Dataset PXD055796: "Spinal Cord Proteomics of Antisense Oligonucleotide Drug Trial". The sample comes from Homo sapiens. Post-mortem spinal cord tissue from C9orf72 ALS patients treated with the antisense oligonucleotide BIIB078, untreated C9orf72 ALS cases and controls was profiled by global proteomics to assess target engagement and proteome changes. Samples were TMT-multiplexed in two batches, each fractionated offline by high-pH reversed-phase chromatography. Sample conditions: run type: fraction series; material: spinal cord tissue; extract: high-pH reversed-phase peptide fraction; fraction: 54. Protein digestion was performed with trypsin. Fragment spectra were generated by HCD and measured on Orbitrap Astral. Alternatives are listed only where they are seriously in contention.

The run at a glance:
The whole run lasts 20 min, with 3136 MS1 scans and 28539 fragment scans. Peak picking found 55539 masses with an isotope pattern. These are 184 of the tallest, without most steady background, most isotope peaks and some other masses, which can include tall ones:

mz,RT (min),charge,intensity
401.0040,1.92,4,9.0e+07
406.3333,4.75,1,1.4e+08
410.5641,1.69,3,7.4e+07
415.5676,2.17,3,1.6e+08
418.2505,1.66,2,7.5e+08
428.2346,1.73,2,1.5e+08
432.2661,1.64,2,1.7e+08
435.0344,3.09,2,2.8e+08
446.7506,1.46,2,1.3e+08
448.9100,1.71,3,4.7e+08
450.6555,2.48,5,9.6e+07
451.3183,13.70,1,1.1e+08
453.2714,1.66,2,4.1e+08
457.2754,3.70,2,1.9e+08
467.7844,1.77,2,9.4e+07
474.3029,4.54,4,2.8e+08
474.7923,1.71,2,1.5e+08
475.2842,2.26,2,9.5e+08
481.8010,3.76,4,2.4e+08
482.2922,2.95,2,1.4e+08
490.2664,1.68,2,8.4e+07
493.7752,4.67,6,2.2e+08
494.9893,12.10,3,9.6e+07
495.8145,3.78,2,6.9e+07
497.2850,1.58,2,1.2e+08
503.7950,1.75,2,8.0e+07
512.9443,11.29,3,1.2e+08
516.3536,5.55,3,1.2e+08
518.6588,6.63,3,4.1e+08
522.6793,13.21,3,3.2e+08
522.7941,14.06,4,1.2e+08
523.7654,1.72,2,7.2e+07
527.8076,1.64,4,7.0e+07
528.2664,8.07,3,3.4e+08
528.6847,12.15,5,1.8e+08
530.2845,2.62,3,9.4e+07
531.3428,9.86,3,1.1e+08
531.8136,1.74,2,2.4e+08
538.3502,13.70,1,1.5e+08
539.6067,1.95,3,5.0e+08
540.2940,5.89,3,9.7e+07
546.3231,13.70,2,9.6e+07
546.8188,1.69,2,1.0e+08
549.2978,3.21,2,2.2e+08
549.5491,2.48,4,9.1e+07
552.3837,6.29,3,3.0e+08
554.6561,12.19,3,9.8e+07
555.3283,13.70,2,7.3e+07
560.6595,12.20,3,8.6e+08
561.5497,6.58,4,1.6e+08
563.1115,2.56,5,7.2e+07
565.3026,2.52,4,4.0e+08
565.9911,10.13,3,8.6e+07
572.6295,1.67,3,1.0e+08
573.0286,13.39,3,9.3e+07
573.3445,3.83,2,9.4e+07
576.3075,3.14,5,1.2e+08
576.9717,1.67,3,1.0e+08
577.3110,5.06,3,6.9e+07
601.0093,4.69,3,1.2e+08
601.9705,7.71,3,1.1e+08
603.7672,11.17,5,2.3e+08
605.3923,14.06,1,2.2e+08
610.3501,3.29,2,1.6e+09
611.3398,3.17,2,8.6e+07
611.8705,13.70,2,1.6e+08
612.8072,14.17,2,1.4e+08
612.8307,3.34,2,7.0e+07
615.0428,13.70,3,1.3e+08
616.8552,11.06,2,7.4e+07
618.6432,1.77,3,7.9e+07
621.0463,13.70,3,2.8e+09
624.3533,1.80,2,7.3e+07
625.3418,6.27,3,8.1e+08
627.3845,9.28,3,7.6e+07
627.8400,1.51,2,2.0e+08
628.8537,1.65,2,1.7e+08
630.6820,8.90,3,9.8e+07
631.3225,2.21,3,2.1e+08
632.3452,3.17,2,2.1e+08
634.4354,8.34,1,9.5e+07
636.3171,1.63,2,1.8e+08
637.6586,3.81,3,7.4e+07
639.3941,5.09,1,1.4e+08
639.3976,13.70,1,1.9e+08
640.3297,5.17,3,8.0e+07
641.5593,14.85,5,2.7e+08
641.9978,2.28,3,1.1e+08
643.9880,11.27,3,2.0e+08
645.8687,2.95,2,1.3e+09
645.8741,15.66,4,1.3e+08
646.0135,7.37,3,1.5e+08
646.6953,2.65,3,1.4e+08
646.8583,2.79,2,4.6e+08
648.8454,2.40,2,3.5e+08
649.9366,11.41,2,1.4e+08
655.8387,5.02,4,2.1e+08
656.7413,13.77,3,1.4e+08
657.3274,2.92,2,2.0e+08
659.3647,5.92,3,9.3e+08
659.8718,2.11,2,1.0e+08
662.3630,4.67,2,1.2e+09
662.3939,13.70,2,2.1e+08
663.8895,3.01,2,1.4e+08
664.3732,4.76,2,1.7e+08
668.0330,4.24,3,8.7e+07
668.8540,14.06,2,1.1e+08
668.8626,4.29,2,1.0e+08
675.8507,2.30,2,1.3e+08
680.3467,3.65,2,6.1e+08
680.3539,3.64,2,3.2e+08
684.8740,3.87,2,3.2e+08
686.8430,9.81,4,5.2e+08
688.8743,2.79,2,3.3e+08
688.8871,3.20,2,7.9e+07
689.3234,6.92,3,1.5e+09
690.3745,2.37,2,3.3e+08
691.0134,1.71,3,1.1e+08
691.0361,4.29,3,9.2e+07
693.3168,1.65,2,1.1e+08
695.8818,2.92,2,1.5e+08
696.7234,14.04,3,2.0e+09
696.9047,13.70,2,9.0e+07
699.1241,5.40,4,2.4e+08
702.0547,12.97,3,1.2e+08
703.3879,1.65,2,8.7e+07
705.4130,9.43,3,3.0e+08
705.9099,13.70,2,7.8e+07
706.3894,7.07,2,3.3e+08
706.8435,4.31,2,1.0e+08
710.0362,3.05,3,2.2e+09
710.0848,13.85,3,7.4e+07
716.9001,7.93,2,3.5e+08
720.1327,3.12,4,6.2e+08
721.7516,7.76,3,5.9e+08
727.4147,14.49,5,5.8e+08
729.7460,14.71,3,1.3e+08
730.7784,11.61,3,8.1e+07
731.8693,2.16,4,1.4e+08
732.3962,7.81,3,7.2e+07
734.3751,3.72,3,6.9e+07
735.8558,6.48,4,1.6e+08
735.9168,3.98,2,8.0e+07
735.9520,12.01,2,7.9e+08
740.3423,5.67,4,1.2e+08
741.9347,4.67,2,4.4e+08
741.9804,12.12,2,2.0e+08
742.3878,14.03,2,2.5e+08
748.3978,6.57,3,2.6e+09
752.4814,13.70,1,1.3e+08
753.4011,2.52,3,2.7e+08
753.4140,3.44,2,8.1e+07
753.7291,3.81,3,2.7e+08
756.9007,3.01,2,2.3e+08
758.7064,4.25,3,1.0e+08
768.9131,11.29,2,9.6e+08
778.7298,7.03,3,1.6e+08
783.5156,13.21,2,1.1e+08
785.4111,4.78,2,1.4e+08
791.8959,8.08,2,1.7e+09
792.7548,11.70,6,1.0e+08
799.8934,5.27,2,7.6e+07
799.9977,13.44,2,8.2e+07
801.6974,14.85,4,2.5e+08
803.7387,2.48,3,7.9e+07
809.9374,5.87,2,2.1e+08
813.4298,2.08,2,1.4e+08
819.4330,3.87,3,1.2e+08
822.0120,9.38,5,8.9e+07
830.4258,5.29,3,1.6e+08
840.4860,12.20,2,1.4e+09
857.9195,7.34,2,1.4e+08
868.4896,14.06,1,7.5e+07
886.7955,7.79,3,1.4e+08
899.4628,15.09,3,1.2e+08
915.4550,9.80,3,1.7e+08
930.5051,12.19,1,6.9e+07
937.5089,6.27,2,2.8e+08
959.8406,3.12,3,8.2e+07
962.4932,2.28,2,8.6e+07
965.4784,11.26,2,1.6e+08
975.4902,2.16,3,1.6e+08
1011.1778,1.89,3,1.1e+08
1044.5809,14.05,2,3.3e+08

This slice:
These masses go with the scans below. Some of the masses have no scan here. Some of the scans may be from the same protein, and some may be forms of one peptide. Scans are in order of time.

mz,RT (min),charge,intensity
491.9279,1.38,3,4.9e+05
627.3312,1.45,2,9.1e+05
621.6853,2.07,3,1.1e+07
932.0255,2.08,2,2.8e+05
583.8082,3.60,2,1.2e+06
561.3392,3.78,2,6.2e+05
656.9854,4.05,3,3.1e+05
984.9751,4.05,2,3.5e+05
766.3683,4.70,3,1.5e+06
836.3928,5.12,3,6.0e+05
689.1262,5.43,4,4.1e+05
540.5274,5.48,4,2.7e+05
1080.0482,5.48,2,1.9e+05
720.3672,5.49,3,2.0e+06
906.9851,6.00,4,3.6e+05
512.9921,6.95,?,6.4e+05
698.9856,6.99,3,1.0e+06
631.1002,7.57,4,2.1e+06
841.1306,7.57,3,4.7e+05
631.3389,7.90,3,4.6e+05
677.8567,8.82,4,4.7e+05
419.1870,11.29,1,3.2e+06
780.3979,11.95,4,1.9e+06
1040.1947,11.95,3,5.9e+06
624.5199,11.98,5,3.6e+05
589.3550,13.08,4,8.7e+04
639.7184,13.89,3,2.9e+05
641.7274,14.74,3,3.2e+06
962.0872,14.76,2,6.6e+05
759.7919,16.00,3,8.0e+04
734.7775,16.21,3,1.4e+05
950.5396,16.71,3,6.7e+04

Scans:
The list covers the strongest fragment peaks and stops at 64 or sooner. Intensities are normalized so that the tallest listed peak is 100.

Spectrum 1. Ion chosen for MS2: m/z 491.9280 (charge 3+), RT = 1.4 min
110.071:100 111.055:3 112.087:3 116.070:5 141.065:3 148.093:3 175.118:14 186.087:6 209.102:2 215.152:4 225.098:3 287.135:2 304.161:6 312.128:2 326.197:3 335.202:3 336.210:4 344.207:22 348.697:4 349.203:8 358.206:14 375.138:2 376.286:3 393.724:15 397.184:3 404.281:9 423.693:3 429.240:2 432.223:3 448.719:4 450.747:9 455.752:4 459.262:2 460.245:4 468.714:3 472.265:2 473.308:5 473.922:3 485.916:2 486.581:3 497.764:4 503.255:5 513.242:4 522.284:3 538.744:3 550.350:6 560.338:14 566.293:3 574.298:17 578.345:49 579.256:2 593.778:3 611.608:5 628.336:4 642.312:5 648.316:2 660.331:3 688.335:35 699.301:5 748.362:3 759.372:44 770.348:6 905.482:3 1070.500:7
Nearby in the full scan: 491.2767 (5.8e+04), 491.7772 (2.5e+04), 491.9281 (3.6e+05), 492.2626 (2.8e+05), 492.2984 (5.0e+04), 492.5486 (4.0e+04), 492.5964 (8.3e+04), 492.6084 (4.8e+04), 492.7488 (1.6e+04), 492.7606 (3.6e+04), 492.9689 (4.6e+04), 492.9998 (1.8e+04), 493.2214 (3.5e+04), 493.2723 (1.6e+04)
Matched peaks: y1 +R (175.118); y2 +E (304.161); y3 +Q (432.223); y4 +A (503.255); y5 +A (574.298); y6 +N (688.335); y7 +A (759.372); y8 2+ +H (448.719); y10 +SS (1070.500); b1 +(tmtpro)-V (404.281); b3 +SS (578.345); b4 2+ +H (358.206); b5 2+ +A (393.724); b6 2+ +N (450.747); y2-NH3 (287.135); b3-H2O (560.338); b4-H2O 2+ (349.203); a1 (376.286); a3 (550.350); int(AN) (186.087); int(HA) (209.102); int(SH) (225.098); int(SSH) (312.128); imm. H (110.071); imm. R-NH3 (112.087)
Putative peptide: (tmtpro)-VSSHANAAQER [99%]

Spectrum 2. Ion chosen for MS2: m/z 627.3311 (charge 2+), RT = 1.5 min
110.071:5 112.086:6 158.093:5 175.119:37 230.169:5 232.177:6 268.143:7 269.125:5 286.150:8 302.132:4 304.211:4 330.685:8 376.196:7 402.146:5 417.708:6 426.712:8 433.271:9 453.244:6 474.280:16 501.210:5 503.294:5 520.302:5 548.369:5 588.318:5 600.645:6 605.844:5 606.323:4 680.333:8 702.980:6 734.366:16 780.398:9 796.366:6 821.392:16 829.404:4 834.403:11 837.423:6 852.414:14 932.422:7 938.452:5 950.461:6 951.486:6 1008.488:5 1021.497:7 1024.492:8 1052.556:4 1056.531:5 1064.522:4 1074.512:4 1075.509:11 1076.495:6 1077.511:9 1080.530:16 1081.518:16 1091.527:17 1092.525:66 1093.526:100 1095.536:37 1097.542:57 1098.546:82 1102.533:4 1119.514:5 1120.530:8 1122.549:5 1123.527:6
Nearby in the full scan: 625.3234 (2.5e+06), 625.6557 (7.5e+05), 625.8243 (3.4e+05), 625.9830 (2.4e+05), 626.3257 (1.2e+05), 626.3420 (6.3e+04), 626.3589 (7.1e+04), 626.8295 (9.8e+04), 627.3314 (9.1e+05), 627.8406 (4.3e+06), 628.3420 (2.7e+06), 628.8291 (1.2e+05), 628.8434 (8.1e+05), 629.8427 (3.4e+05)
Matched peaks: y1 +R (175.119); y4 +TVQ (503.294); y6 +C(cam)A (734.366); y7 +S (821.392); b1 +(tmtpro)-Q (433.271); b2 +S (520.302); b3 +C(cam) (680.333); b5 +AT (852.414); b6 +V (951.486); y1-NH3 (158.093); y2-NH3 (286.150); b5-H2O (834.403); imm. R-NH3 (112.086)
Putative peptide: (tmtpro)-QSC(cam)ATVQR [99%]

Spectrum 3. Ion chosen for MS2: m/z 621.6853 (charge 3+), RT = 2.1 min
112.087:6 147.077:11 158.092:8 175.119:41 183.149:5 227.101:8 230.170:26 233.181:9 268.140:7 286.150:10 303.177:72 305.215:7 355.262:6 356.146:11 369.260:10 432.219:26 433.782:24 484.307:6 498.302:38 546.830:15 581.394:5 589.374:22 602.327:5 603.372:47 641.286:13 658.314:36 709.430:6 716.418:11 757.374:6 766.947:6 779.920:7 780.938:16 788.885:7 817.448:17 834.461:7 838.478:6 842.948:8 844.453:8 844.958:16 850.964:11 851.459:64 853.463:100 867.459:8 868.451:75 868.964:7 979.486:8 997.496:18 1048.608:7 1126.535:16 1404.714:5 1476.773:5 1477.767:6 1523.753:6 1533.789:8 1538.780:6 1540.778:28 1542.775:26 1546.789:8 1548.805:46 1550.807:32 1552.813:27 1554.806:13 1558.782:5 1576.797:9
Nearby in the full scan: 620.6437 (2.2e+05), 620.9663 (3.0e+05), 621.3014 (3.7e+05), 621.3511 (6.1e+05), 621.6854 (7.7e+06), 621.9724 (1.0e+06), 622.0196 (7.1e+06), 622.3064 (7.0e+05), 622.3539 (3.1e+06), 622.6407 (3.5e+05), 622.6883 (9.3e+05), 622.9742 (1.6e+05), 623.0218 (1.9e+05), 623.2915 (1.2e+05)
Matched peaks: y1 +R (175.119); y2 +Q (303.177); y3 +E (432.219); y5 +PE (658.314); y7 +PL (868.451); y8 +E (997.496); y9 +E (1126.535); b1 2+ +(tmtpro)-K(tmtpro) (369.260); b2 2+ +E (433.782); b3 2+ +E (498.302); b4 2+ +P (546.830); b5 2+ +L (603.372); b7 2+ +PE (716.418); b8 2+ +E (780.938); y1-NH3 (158.092); y2-NH3 (286.150); y5-NH3 (641.286); y8-H2O (979.486); int(EP) (227.101); int(EEP) (356.146); imm. R-NH3 (112.087); intact tag (305.215)
Putative peptide: (tmtpro)-K(tmtpro)EEPLPEEQR [99%]

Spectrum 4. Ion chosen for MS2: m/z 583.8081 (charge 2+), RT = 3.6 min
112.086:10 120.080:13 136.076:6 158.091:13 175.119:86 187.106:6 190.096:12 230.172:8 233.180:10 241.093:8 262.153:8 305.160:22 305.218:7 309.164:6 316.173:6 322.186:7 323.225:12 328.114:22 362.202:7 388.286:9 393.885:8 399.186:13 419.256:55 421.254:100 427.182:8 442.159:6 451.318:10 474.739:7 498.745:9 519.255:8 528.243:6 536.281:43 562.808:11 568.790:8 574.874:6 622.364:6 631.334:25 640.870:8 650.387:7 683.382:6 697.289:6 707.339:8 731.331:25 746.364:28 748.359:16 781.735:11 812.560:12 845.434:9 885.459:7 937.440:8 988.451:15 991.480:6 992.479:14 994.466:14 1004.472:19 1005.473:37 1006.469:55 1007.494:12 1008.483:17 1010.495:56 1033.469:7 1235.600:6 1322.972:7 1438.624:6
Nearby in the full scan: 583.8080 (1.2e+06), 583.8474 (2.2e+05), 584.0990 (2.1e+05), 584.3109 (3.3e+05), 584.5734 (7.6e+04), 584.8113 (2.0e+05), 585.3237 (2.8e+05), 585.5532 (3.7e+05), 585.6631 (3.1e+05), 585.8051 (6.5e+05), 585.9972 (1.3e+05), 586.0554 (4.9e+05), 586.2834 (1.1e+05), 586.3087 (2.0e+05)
Matched peaks: y1 +R (175.119); y2 +F (322.186); y3 +V (421.254); y4 +D (536.281); y6 +PD (748.359); b1 +(tmtpro)-N (419.256); b3 +PD (631.334); b4 +D (746.364); b5 +V (845.434); y1-NH3 (158.091); y2-NH3 (305.160); y4-NH3 (519.255); y6-NH3 (731.331); int(PDD) (328.114); int(PDDV) (427.182); imm. R-NH3 (112.086); imm. F (120.080)
Putative peptide: (tmtpro)-NPDDVFR [98%]

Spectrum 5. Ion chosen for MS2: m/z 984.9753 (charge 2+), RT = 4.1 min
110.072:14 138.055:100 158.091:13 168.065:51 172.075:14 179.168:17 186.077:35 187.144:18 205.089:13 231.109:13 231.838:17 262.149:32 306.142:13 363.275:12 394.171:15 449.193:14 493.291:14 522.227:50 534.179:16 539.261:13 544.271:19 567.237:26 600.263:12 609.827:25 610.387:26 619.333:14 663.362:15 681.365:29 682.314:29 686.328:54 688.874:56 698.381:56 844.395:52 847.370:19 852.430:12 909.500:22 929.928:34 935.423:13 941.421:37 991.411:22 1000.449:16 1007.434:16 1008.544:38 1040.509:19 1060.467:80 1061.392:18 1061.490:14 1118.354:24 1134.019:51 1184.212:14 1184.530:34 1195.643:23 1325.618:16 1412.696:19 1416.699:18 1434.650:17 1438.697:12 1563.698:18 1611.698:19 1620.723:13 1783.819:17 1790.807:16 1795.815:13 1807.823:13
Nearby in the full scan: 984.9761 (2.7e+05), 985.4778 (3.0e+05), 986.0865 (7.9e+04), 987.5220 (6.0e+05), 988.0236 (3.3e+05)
Matched peaks: y4 (539.261); y5 +F (686.328); y7 +GT (844.395); y9 +SE (1060.467); y14 (1563.698); b2 +(tmtpro)-TS (493.291); b4 +ST (681.365); b6 +LD (909.500); y1-NH3 (158.091); y4-NH3 (522.227); b4-H2O (663.362); b11-H2O (1412.696)
Putative peptide: (tmtpro)-TSSTLDSEGTFNSYR [99%]

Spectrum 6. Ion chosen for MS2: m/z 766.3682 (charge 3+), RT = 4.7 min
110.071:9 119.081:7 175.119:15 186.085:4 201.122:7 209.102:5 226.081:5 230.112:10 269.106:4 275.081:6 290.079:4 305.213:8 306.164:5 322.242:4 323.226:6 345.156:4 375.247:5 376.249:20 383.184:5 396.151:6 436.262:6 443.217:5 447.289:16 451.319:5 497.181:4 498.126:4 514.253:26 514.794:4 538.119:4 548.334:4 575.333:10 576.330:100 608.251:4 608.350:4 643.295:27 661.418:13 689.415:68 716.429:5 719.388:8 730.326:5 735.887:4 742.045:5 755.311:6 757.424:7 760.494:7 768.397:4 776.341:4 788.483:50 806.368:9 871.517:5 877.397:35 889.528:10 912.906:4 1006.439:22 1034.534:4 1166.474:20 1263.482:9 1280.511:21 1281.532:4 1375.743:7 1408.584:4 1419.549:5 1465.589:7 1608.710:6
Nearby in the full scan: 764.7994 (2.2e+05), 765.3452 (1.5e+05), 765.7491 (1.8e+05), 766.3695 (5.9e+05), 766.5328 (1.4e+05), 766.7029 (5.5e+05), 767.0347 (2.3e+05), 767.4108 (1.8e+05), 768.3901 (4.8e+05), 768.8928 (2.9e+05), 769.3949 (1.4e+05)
Matched peaks: y1 +R (175.119); y2 +M (306.164); y3 +H (443.217); y4 +A (514.253); y5 +E (643.295); y6 +Y (806.368); y7 +A (877.397); y8 +E (1006.439); y9 +C(cam) (1166.474); y10 +N (1280.511); y11 +Q (1408.584); y12 2+ +T (755.311); b1 +(tmtpro)-A (376.249); b2 +A (447.289); b3 +E (576.330); b4 +L (689.415); b5 +V (788.483); b6 +T (889.528); y10-NH3 (1263.482); b6-H2O (871.517); a3 (548.334); a4 (661.418); int(VT) (201.122); int(AH) (209.102); int(TQ) (230.112); int(HM) (269.106); int(NC(cam)) (275.081); int(C(cam)E) (290.079); imm. H (110.071); intact tag (305.213)
Putative peptide: (tmtpro)-AAELVTQNC(cam)EAYEAHMR [99%]

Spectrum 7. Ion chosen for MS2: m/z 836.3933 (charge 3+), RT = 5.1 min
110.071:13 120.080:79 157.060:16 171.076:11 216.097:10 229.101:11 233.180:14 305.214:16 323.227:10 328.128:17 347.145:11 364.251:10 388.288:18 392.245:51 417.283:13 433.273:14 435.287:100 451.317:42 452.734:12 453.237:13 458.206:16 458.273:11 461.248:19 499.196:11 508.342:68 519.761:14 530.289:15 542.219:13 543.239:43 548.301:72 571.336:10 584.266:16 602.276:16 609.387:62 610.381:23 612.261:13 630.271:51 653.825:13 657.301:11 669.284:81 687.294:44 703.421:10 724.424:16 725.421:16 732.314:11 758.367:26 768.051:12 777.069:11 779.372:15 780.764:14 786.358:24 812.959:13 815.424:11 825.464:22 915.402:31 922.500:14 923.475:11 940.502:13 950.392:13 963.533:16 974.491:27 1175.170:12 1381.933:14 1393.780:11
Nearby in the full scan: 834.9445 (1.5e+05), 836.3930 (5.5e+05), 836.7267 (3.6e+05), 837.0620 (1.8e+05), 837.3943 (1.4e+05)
Matched peaks: y1 +K(tmtpro) (451.317); y2 +G (508.342); y3 +T (609.387); y4 +D (724.424); y5 +T (825.464); b1 +(tmtpro)-S (392.245); b2 +C(triox) (543.239); b3 +S (630.271); b4 +G (687.294); b5 +V (786.358); b6 +E (915.402); y6-H2O 2+ (461.248); b3-H2O (612.261); b4-H2O (669.284); a1 (364.251); a3 (602.276); a5 (758.367); int(NT) (216.097); imm. F (120.080); intact tag (305.214)
Putative peptide: (tmtpro)-SC(triox)SGVEFSTSGSSNTDTGK(tmtpro) [90%]

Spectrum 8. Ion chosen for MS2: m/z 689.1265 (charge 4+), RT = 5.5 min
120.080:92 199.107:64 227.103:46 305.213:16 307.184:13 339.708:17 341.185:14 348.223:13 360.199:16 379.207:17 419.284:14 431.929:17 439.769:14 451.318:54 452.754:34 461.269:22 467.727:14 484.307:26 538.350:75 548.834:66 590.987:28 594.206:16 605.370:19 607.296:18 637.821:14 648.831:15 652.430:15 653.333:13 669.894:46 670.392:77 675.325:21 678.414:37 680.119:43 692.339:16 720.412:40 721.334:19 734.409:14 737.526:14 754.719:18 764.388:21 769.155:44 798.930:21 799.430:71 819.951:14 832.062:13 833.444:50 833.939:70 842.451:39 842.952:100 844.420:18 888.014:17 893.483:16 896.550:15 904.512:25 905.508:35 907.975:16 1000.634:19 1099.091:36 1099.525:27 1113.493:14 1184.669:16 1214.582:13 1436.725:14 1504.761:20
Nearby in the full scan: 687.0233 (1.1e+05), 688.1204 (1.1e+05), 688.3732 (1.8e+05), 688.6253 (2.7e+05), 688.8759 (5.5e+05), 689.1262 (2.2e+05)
Matched peaks: y1 +K(tmtpro) (451.318); y2 +S (538.350); b1 +(tmtpro)-K(tmtpro) (737.526); b3 2+ +TE (484.307); b4 2+ +E (548.834); b5 2+ +L (605.370); b6 2+ +E (669.894); b7 2+ +E (734.409); b8 2+ +E (798.930); b9 2+ +S (842.451); b9-H2O 2+ (833.444); b9-NH3 2+ (833.939); imm. F (120.080); intact tag (305.213); b6 2+ M+1 (670.392); b8 2+ M+1 (799.430); b9 2+ M+1 (842.952)
Putative peptide: (tmtpro)-K(tmtpro)TEELEEESFPERSK(tmtpro) via the M+3 peak [90%]

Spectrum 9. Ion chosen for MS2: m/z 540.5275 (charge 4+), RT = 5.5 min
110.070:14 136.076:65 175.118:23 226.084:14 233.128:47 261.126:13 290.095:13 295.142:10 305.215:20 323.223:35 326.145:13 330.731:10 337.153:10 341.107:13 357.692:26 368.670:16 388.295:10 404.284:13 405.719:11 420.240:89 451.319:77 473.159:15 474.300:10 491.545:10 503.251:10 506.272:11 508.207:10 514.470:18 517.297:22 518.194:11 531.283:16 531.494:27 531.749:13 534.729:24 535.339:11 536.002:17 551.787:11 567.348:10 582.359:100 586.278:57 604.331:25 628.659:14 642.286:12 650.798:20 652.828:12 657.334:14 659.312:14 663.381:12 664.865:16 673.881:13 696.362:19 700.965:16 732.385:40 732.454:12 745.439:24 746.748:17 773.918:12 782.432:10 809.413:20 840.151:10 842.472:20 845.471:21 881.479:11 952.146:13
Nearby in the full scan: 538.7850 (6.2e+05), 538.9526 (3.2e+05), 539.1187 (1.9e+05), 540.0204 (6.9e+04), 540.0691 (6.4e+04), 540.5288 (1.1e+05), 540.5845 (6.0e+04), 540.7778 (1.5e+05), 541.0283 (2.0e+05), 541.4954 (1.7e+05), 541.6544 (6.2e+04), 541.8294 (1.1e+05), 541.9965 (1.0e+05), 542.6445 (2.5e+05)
Matched peaks: y1 +K(tmtpro) (451.319); y2 +M (582.359); y3 +Y (745.439); y4 +P (842.472); b1 +(tmtpro)-D (420.240); b2 +P (517.297); b3 +S (604.331); b4 +Q (732.385); b5 +I (845.471); imm. Y (136.076); intact tag (305.215)
Putative peptide: (tmtpro)-DPSQIDNNEPYMK(tmtpro) [99%]

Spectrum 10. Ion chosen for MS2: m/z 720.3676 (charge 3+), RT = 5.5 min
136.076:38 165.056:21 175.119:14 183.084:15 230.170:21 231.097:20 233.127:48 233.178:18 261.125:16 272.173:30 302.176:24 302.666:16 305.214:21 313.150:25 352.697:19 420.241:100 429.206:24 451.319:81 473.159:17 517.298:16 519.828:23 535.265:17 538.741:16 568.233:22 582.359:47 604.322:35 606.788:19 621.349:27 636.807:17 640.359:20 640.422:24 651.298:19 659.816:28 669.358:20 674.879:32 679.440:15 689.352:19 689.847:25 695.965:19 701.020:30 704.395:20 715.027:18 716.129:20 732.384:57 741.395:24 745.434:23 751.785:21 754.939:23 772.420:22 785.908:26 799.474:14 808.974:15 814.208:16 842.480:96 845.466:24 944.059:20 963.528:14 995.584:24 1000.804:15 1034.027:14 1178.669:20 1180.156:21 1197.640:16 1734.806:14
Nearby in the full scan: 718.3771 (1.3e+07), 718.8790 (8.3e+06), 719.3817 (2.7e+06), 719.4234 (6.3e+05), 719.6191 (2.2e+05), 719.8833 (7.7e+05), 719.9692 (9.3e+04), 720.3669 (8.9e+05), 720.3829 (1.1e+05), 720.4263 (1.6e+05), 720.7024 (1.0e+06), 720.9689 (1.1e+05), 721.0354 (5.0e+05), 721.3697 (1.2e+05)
Same neutral mass as scan 9, at another charge and at about the same time. Shared peaks include that scan's b1, b2, b3, b4, b5, y1, y2 and y4.
Matched peaks: y1 +K(tmtpro) (451.319); y2 +M (582.359); y4 +PY (842.480); b1 +(tmtpro)-D (420.241); b2 +P (517.298); b3 +S (604.322); b4 +Q (732.384); b5 +I (845.466); int(PSQ) (313.150); int(DNNE) (473.159); imm. Y (136.076); intact tag (305.214)
Putative peptide: (tmtpro)-DPSQIDNNEPYMK(tmtpro) [99%]

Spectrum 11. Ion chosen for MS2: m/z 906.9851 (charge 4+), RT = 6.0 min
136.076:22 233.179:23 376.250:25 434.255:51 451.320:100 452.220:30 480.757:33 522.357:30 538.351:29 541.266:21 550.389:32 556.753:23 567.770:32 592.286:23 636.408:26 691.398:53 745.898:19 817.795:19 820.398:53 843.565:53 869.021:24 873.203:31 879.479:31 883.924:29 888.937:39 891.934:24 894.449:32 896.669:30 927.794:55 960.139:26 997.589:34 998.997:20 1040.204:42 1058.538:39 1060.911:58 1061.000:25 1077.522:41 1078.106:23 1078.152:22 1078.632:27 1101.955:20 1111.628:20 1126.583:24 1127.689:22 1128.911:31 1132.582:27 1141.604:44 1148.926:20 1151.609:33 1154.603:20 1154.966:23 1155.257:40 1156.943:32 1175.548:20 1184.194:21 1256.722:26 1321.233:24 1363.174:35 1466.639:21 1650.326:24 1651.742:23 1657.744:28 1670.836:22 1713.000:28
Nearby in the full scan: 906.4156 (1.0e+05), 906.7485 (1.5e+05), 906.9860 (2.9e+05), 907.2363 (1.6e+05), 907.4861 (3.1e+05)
Matched peaks: y1 +K(tmtpro) (451.320); y2 +V (550.389); y5 +PPV (843.565); y14 2+ (1078.152); y15 2+ +V (1127.689); y17 2+ +EE (1256.722); y18 2+ +E (1321.233); b1 +(tmtpro)-E (434.255); b4 +EQE (820.398); b18 3+ (927.794); b19 3+ +P (960.139); b22 3+ +PVV (1058.538); imm. Y (136.076)
Putative peptide: (tmtpro)-EEQEYEEEVEEEPRPAAK(tmtpro)PPVVK(tmtpro) via the M+1 peak [90%]

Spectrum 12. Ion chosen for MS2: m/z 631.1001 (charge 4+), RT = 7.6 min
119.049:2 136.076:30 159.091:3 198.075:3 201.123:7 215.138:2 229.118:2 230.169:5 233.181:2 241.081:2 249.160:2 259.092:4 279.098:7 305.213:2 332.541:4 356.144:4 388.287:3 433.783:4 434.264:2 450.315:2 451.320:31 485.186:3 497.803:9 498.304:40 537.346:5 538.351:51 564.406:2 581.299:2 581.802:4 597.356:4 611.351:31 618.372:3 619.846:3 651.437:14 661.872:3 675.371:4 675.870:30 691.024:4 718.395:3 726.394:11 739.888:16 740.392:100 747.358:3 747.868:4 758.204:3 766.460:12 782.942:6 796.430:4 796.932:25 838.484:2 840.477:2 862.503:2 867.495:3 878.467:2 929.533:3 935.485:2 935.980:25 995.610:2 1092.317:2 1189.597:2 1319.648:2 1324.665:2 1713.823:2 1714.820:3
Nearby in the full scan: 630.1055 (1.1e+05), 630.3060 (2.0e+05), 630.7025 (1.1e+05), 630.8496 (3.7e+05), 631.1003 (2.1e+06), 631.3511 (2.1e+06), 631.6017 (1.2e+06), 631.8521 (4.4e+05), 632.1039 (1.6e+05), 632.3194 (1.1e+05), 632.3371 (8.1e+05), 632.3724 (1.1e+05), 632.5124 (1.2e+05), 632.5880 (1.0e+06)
Matched peaks: y1 +K(tmtpro) (451.320); y2 +S (538.351); y3 +L (651.437); y4 +D (766.460); y5 +Y (929.533); b2 2+ +(tmtpro)-EK(tmtpro) (433.783); b3 +E (995.610); b3 2+ (498.304); b5 2+ +PE (611.351); b6 2+ +E (675.870); b7 2+ +E (740.392); b8 2+ +L (796.932); b9 2+ +Y (878.467); b10 2+ +D (935.980); int(LS) (201.123); int(DL) (229.118); int(EE-H2O) (241.081); int(EE) (259.092); int(YD) (279.098); int(EPE) (356.144); int(EPEE) (485.186); imm. Y (136.076); intact tag (305.213)
Putative peptide: (tmtpro)-EK(tmtpro)EPEEELYDLSK(tmtpro) [99%]

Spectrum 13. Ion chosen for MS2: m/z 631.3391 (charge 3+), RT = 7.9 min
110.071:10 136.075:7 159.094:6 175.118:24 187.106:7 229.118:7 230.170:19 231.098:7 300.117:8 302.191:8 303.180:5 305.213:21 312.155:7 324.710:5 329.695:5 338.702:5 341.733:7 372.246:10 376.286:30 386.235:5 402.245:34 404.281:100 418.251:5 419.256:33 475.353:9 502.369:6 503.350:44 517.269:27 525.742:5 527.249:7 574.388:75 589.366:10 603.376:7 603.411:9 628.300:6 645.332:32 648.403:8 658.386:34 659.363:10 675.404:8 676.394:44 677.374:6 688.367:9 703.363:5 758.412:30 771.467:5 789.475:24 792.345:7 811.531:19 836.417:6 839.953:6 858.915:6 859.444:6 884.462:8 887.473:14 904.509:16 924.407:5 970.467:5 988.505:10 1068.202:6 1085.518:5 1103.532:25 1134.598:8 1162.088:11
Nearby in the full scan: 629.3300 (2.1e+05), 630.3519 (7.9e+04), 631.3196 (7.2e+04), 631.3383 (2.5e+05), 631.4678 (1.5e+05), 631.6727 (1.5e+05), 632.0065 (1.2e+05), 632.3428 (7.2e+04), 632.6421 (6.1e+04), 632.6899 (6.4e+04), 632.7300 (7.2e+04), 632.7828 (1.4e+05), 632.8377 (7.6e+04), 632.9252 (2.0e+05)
Matched peaks: y1 +R (175.118); y2 +Q (303.180); y3 +V (402.245); y4 +D (517.269); y5 +Q (645.332); y6 +L (758.412); y7 +E (887.473); y8 +T (988.505); y9 +N(deam) (1103.532); b1 +(tmtpro)-N (419.256); b3 +LG (589.366); b4 +S (676.394); b5 +I (789.475); b6 +N(deam) (904.509); b8 +TE (1134.598); y5-NH3 (628.300); y9-H2O (1085.518); b4-H2O (658.386); b4-NH3 (659.363); b5-H2O (771.467); a4 (648.403); int(IN(deam)) (229.118); int(TE) (231.098); intact tag (305.213)
Putative peptide: (tmtpro)-NLGSIN(deam)TELQDVQR [99%]

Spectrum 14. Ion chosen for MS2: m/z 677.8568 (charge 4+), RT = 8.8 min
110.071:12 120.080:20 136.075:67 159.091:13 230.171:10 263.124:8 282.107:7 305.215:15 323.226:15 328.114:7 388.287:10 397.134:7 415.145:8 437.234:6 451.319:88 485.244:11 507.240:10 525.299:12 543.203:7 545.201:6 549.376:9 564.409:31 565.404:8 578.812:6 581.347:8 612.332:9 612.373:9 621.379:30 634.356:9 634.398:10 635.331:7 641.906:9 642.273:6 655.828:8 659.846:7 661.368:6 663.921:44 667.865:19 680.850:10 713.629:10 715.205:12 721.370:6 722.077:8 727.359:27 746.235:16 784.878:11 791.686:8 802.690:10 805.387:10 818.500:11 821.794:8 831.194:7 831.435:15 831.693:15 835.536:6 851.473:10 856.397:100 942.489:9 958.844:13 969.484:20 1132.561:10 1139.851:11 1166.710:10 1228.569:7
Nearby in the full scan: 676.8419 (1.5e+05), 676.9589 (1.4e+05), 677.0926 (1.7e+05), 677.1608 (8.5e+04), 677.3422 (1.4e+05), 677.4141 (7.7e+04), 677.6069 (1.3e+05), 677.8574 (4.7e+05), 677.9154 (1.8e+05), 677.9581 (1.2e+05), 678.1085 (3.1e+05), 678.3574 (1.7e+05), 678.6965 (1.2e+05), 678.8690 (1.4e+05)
Matched peaks: y1 +K(tmtpro) (451.319); y2 +I (564.409); y4 +N(deam)R (835.536); b2 +(tmtpro)-GY (525.299); b3 +S (612.332); b4 +D (727.359); b5 +E (856.397); b6 +I (969.484); b7 +Y (1132.561); y4-NH3 (818.500); y9-NH3 2+ (680.850); int(PDD) (328.114); int(PDDS) (415.145); int(PDDSQ) (543.203); imm. Y (136.075); intact tag (305.215)
Putative peptide: (tmtpro)-GYSDEIYVVPDDSQN(deam)RIK(tmtpro) via the M+1 peak [80%]

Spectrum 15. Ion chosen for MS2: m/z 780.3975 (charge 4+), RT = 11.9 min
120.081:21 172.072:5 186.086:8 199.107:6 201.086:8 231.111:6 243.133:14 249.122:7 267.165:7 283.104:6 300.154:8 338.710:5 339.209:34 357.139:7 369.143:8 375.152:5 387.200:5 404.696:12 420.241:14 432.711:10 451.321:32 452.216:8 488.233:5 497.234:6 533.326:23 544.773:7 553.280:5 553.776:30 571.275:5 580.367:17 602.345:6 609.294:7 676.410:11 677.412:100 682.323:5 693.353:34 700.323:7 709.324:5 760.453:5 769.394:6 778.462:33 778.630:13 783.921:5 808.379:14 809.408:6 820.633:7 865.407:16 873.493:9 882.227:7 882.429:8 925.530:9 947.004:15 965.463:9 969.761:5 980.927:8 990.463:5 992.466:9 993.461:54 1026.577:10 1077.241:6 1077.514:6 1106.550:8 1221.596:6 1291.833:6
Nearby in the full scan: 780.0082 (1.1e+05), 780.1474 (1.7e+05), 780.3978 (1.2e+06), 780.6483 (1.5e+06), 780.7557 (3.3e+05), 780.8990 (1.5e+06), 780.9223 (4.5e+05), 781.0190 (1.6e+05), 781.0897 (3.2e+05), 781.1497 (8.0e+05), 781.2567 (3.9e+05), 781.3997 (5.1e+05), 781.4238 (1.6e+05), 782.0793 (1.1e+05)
Matched peaks: y1 +K(tmtpro) (451.321); y2 +E (580.367); y3 +P (677.412); y3 2+ (339.209); y4 +T (778.462); y5 +F (925.530); y6 +T (1026.577); b1 +(tmtpro)-D (420.241); b2 +L (533.326); b3 +C(cam) (693.353); b4 +D (808.379); b5 +G (865.407); b6 +Q (993.461); b7 +L (1106.550); y4-H2O (760.453); a6 (965.463); int(GQ) (186.086); int(TP) (199.107); int(AE) (201.086); int(TF-H2O) (231.111); int(LE) (243.133); int(TF) (249.122); int(LEG) (300.154); int(GSTE) (375.152); imm. F (120.081)
Putative peptide: (tmtpro)-DLC(cam)DGQLEGAEIGSTEITFTPEK(tmtpro) [99%]

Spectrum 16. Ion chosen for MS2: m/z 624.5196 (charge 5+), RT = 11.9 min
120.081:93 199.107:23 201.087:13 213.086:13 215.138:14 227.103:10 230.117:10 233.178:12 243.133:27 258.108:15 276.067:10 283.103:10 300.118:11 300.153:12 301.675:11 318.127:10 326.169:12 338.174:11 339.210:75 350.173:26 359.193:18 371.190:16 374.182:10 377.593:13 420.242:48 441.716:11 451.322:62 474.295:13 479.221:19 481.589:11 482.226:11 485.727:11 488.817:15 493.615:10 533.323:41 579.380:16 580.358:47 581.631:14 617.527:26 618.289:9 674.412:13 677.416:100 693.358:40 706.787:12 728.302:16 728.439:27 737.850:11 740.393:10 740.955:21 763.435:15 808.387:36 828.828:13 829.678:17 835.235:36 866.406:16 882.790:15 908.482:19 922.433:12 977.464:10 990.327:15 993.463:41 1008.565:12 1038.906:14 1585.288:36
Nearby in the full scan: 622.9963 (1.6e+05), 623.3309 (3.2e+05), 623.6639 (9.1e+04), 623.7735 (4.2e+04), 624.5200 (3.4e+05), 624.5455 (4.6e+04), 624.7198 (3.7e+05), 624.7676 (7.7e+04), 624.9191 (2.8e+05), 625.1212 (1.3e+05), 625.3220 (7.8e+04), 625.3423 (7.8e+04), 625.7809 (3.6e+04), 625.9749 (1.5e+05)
Same neutral mass as scan 15, at another charge and at about the same time. Recurring here: that scan's b2, b3, b4, b6, y1, y2, y3 and y3 2+.
Matched peaks: y1 +K(tmtpro) (451.322); y2 +E (580.358); y3 +P (677.416); y3 2+ (339.210); b1 +(tmtpro)-D (420.242); b2 +L (533.323); b3 +C(cam) (693.358); b4 +D (808.387); b6 +GQ (993.463); y6-H2O (1008.565); int(TP) (199.107); int(AE) (201.087); int(IT) (215.138); int(PE) (227.103); int(LE) (243.133); int(EGA) (258.108); int(C(cam)D) (276.067); int(STE-H2O) (300.118); int(LEG) (300.153); int(STE) (318.127); int(TFT) (350.173); int(IGST) (359.193); int(QLE) (371.190); imm. F (120.081)
Putative peptide: (tmtpro)-DLC(cam)DGQLEGAEIGSTEITFTPEK(tmtpro) [90%]

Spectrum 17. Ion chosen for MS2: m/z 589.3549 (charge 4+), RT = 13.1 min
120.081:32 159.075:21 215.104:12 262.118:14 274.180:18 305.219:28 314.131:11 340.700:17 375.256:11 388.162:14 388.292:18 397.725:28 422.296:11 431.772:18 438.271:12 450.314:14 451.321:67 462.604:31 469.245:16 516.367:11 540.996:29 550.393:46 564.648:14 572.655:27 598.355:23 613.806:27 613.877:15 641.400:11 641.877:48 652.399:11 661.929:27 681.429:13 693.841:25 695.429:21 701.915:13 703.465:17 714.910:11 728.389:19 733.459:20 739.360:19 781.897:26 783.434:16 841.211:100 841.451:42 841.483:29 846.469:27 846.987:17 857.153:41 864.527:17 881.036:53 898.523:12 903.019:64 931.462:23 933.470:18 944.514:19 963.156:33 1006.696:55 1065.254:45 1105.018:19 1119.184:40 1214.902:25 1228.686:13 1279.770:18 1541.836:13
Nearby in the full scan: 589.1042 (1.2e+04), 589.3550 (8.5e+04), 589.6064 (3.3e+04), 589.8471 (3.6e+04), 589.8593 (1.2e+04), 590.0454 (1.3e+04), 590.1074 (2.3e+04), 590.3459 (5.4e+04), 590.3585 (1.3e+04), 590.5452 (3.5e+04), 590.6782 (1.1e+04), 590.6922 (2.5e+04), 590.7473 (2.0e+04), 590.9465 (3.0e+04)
Matched peaks: y1 +K(tmtpro) (451.321); y2 +V (550.393); b5 2+ (613.877); b10 2+ (846.469); b11 2+ +L (903.019); y4-NH3 (703.465); a3 (652.399); imm. F (120.081)
Putative peptide: (tmtpro)-DIFNK(tmtpro)GFGFGLVK(tmtpro) [90%]

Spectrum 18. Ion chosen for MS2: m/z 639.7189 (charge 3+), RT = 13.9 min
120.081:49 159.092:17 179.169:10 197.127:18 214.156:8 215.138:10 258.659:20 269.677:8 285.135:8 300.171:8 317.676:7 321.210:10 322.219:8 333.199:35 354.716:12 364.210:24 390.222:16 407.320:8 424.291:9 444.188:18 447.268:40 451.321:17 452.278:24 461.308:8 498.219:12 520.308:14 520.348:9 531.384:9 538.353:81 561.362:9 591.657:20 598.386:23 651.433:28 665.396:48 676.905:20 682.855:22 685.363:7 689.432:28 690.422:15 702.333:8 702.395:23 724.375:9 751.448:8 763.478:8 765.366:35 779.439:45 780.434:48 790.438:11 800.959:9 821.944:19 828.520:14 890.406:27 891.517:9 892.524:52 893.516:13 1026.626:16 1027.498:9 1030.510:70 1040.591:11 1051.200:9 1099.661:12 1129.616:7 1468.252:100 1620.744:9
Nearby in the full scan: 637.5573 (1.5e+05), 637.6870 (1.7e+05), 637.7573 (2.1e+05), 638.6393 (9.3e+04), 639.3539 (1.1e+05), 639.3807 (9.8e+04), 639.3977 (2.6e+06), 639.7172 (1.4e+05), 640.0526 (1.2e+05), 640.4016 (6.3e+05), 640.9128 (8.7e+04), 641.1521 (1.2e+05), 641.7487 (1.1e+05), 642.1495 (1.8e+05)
Matched peaks: y1 +K(tmtpro) (451.321); y2 +S (538.353); y2 2+ (269.677); y3 +L (651.433); b1 +(tmtpro)-F (452.278); b3 +VN (665.396); b4 +N (779.439); b5 +L (892.524); y2-H2O (520.348); a1 (424.291); a4 (751.448); imm. F (120.081)
Putative peptide: (tmtpro)-FVNNLFVQLSK(tmtpro) [99%]

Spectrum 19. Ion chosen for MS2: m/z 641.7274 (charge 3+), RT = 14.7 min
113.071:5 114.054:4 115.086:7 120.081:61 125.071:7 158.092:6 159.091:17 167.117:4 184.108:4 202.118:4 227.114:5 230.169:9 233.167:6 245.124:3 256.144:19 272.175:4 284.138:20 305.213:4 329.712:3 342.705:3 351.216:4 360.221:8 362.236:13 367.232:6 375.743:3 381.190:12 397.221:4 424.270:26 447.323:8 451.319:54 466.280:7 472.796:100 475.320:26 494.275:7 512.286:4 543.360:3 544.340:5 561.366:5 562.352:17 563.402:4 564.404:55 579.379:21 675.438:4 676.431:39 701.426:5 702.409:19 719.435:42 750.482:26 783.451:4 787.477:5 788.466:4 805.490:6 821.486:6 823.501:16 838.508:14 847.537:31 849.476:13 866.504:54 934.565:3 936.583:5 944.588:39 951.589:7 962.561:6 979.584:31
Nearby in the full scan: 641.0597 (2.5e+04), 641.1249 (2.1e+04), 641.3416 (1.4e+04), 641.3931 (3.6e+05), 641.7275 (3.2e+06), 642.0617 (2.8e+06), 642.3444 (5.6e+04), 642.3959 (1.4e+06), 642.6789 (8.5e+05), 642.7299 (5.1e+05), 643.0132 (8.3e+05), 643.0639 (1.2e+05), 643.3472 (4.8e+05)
Matched peaks: y1 +K(tmtpro) (451.319); y2 +L (564.404); y3 +W (750.482); y3 2+ (375.743); y4 +P (847.537); y4 2+ (424.270); y5 +P (944.588); y5 2+ (472.796); b1 +(tmtpro)-G (362.236); b2 +I (475.320); b3 +S (562.352); b4 +R(cit) (719.435); b4 2+ (360.221); b5 +F (866.504); b6 +I (979.584); y3-NH3 2+ (367.232); b3-H2O (544.340); b4-H2O (701.426); b4-NH3 (702.409); b4-H2O 2+ (351.216); b5-NH3 (849.476); b6-NH3 (962.561); a2 (447.323); a5 (838.508); a6 (951.589); int(SR(cit)-H2O) (227.114); int(SR(cit)) (245.124); int(PW-CO) (256.144); int(PW) (284.138); int(PPW) (381.190); int(PWL) (397.221); int(IPPW) (494.275); imm. F (120.081); imm. W (159.091); intact tag (305.213)
Putative peptide: (tmtpro)-GISR(cit)FIPPWLK(tmtpro) [90%]

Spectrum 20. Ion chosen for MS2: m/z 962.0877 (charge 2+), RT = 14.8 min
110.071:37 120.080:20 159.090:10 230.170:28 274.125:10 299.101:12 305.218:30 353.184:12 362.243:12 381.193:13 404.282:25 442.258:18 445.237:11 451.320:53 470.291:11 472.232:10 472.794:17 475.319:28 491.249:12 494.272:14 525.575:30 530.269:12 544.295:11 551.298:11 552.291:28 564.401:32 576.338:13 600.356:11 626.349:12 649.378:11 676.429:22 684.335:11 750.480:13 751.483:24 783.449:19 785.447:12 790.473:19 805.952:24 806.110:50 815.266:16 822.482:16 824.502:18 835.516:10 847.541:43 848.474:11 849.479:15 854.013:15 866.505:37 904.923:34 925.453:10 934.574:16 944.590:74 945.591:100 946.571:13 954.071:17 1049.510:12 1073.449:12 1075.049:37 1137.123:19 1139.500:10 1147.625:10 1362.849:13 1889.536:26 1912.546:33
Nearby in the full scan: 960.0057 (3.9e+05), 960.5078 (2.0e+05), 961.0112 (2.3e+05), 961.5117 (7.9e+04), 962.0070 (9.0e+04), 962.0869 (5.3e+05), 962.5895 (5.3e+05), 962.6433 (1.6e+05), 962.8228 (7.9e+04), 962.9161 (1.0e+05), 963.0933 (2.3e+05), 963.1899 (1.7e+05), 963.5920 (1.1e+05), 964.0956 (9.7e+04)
Matched peaks: y1 +K(tmtpro) (451.320); y2 +L (564.401); y3 +W (750.480); y4 +P (847.541); y5 +P (944.590); y5 2+ (472.794); b1 +(tmtpro)-G (362.243); b2 +I (475.319); int(PPW) (381.193); int(IPPW) (494.272); imm. F (120.080); imm. W (159.090); y3 M+1 (751.483); y5 M+1 (945.591)
Putative peptide: (tmtpro)-GISRFIPPWLK(tmtpro) via the M+1 peak [90%]

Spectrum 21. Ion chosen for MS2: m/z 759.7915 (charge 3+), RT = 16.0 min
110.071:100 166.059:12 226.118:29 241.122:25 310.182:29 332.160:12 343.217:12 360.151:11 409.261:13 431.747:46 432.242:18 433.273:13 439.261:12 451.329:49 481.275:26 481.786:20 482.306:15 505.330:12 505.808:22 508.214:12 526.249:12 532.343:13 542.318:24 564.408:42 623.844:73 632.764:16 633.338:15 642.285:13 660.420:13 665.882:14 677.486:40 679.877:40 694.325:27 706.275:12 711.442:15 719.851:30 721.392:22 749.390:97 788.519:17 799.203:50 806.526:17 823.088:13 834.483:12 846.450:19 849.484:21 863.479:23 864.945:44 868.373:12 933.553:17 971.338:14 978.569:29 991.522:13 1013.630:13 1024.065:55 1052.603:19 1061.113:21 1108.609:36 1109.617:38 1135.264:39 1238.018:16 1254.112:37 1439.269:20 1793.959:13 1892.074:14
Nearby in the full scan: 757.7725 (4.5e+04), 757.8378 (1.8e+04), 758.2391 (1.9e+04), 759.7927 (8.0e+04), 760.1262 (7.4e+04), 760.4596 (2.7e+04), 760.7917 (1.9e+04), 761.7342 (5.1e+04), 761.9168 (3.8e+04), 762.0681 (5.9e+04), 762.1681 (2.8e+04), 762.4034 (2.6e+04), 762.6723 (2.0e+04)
Matched peaks: y3 +LLK(tmtpro) (677.486); y4 +E (806.526); b1 +(tmtpro)-Q (433.273); b4 +GQM (749.390); b7 +IVF (1108.609); b9 2+ +HL (679.877); y4-H2O (788.519); a4 (721.392); imm. H (110.071); b7 M+1 (1109.617)
Putative peptide: (tmtpro)-QGQMIVFHLIELLK(tmtpro) [99%]

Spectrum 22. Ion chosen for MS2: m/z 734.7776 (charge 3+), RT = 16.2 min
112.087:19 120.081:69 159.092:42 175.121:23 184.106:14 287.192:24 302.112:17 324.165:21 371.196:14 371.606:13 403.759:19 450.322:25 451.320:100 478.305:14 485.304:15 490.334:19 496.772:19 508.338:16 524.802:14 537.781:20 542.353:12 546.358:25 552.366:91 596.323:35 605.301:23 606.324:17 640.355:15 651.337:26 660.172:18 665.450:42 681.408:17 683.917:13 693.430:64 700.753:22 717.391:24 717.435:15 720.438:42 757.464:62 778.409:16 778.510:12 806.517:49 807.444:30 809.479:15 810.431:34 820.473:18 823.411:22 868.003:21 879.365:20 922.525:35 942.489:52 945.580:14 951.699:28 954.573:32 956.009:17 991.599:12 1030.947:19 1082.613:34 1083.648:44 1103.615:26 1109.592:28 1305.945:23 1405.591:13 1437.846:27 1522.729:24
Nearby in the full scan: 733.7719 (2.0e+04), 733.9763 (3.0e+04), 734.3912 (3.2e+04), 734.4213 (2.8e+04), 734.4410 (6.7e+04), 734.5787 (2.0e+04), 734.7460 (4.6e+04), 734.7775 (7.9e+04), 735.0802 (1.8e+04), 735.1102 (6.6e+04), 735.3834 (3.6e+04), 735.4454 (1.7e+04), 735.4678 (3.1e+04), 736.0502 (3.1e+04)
Matched peaks: y1 +K(tmtpro) (451.320); y2 +T (552.366); y3 +L (665.450); b2 +(tmtpro)-LQ (546.358); b3 +F (693.430); b4 +L (806.517); b6 +FE (1082.613); a4 (778.510); imm. R-NH3 (112.087); imm. F (120.081)
Putative peptide: (tmtpro)-LQFLFELPSRLTK(tmtpro) via the M+2 peak [90%]

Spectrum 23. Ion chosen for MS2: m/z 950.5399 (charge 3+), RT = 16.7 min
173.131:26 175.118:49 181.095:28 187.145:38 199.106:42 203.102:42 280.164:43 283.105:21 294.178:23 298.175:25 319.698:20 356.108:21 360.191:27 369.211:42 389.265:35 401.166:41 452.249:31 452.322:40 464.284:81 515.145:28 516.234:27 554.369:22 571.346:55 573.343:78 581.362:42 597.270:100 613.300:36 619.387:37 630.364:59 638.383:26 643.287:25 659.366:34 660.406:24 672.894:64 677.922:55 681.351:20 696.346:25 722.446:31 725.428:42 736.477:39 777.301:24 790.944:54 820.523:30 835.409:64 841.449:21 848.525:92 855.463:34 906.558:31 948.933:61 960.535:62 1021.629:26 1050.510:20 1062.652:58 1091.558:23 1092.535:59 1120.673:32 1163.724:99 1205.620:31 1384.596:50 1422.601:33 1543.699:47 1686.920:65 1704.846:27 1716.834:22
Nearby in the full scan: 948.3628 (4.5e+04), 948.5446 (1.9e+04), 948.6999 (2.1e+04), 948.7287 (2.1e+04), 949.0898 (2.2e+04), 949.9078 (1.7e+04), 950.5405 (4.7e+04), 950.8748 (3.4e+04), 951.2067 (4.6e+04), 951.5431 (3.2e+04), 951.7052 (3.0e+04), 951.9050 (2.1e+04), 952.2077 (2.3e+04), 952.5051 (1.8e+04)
Matched peaks: y1 +R (175.118); y3 2+ +GE (181.095); y8 (835.409); y11 +GLS (1092.535); y12 +I (1205.620); y17 (1686.920); b2 +(tmtpro)-YI (581.362); b3 +G (638.383); b5 +PL (848.525); b7 +TI (1062.652); y6-H2O (613.300); a5 (820.523); int(PTV-H2O) (280.164); int(PTV) (298.175); int(GPLT) (369.211)
Putative peptide: (tmtpro)-YIGPLTITPTVALIGLSGFQAAGER [90%]

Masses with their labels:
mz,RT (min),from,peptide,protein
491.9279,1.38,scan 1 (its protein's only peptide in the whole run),(tmtpro)-VSSHANAAQER,CAVIN3 (rests on one peptide)
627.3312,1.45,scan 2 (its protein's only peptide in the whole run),(tmtpro)-QSC(cam)ATVQR,DFFA (rests on one peptide)
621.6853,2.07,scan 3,(tmtpro)-K(tmtpro)EEPLPEEQR,EPB41L2
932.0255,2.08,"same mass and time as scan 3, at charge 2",(tmtpro)-K(tmtpro)EEPLPEEQR,EPB41L2
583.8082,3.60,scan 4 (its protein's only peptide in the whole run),(tmtpro)-NPDDVFR,DNAJB6 (rests on one peptide)
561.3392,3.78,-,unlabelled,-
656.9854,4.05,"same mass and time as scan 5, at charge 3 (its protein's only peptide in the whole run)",(tmtpro)-TSSTLDSEGTFNSYR,TBC1D5 (rests on one peptide)
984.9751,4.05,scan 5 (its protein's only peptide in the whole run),(tmtpro)-TSSTLDSEGTFNSYR,TBC1D5 (rests on one peptide)
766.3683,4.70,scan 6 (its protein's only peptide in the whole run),(tmtpro)-AAELVTQNC(cam)EAYEAHMR,SCLY (rests on one peptide)
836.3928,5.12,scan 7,(tmtpro)-SC(triox)SGVEFSTSGSSNTDTGK(tmtpro),VDAC2
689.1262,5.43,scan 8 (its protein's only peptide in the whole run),(tmtpro)-K(tmtpro)TEELEEESFPERSK(tmtpro) via the M+3 peak,THRAP3 (rests on one peptide)
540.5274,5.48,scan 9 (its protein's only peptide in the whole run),(tmtpro)-DPSQIDNNEPYMK(tmtpro),EIF3I (rests on one peptide)
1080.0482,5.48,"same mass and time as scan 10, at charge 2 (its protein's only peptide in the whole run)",(tmtpro)-DPSQIDNNEPYMK(tmtpro),EIF3I (rests on one peptide)
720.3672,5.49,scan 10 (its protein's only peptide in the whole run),(tmtpro)-DPSQIDNNEPYMK(tmtpro),EIF3I (rests on one peptide)
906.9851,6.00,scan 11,(tmtpro)-EEQEYEEEVEEEPRPAAK(tmtpro)PPVVK(tmtpro) via the M+1 peak,a variant or close relative of EPB41L2
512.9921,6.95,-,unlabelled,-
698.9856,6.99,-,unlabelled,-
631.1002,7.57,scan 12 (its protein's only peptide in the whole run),(tmtpro)-EK(tmtpro)EPEEELYDLSK(tmtpro),FERMT3 (rests on one peptide)
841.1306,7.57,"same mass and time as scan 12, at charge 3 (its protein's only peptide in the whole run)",(tmtpro)-EK(tmtpro)EPEEELYDLSK(tmtpro),FERMT3 (rests on one peptide)
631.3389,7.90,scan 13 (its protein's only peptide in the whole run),(tmtpro)-NLGSIN(deam)TELQDVQR,SEC22B (rests on one peptide)
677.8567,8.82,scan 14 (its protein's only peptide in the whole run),(tmtpro)-GYSDEIYVVPDDSQN(deam)RIK(tmtpro) via the M+1 peak (uncertain),"ARHGAP5, if the peptide is right (rests on one peptide)"
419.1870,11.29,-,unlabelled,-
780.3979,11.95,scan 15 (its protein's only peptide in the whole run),(tmtpro)-DLC(cam)DGQLEGAEIGSTEITFTPEK(tmtpro),RTCA (rests on one peptide)
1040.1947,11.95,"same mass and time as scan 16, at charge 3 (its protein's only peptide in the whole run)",(tmtpro)-DLC(cam)DGQLEGAEIGSTEITFTPEK(tmtpro),RTCA (rests on one peptide)
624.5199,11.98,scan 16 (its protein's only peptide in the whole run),(tmtpro)-DLC(cam)DGQLEGAEIGSTEITFTPEK(tmtpro),RTCA (rests on one peptide)
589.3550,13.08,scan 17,(tmtpro)-DIFNK(tmtpro)GFGFGLVK(tmtpro),VDAC2
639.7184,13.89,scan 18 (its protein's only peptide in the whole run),(tmtpro)-FVNNLFVQLSK(tmtpro),ARHGAP5 (rests on one peptide)
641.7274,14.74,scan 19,(tmtpro)-GISR(cit)FIPPWLK(tmtpro),EPB41L2
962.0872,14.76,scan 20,(tmtpro)-GISRFIPPWLK(tmtpro) via the M+1 peak,EPB41L2
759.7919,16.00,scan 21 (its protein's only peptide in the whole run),(tmtpro)-QGQMIVFHLIELLK(tmtpro),JAK2 (rests on one peptide)
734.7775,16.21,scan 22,(tmtpro)-LQFLFELPSRLTK(tmtpro) via the M+2 peak,VPS51
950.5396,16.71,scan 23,(tmtpro)-YIGPLTITPTVALIGLSGFQAAGER,SLC23A2

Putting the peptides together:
- Scans 3, 11, 19 and 20: 3 peptides of Band 4.1-like protein 2 (EPB41L2, O43491) or of its close relatives.
- Scans 7 and 17: 2 peptides of Non-selective voltage-gated ion channel VDAC2 (VDAC2, P45880). These scans cover residues 27-39 and 46-64 of its 294 residues.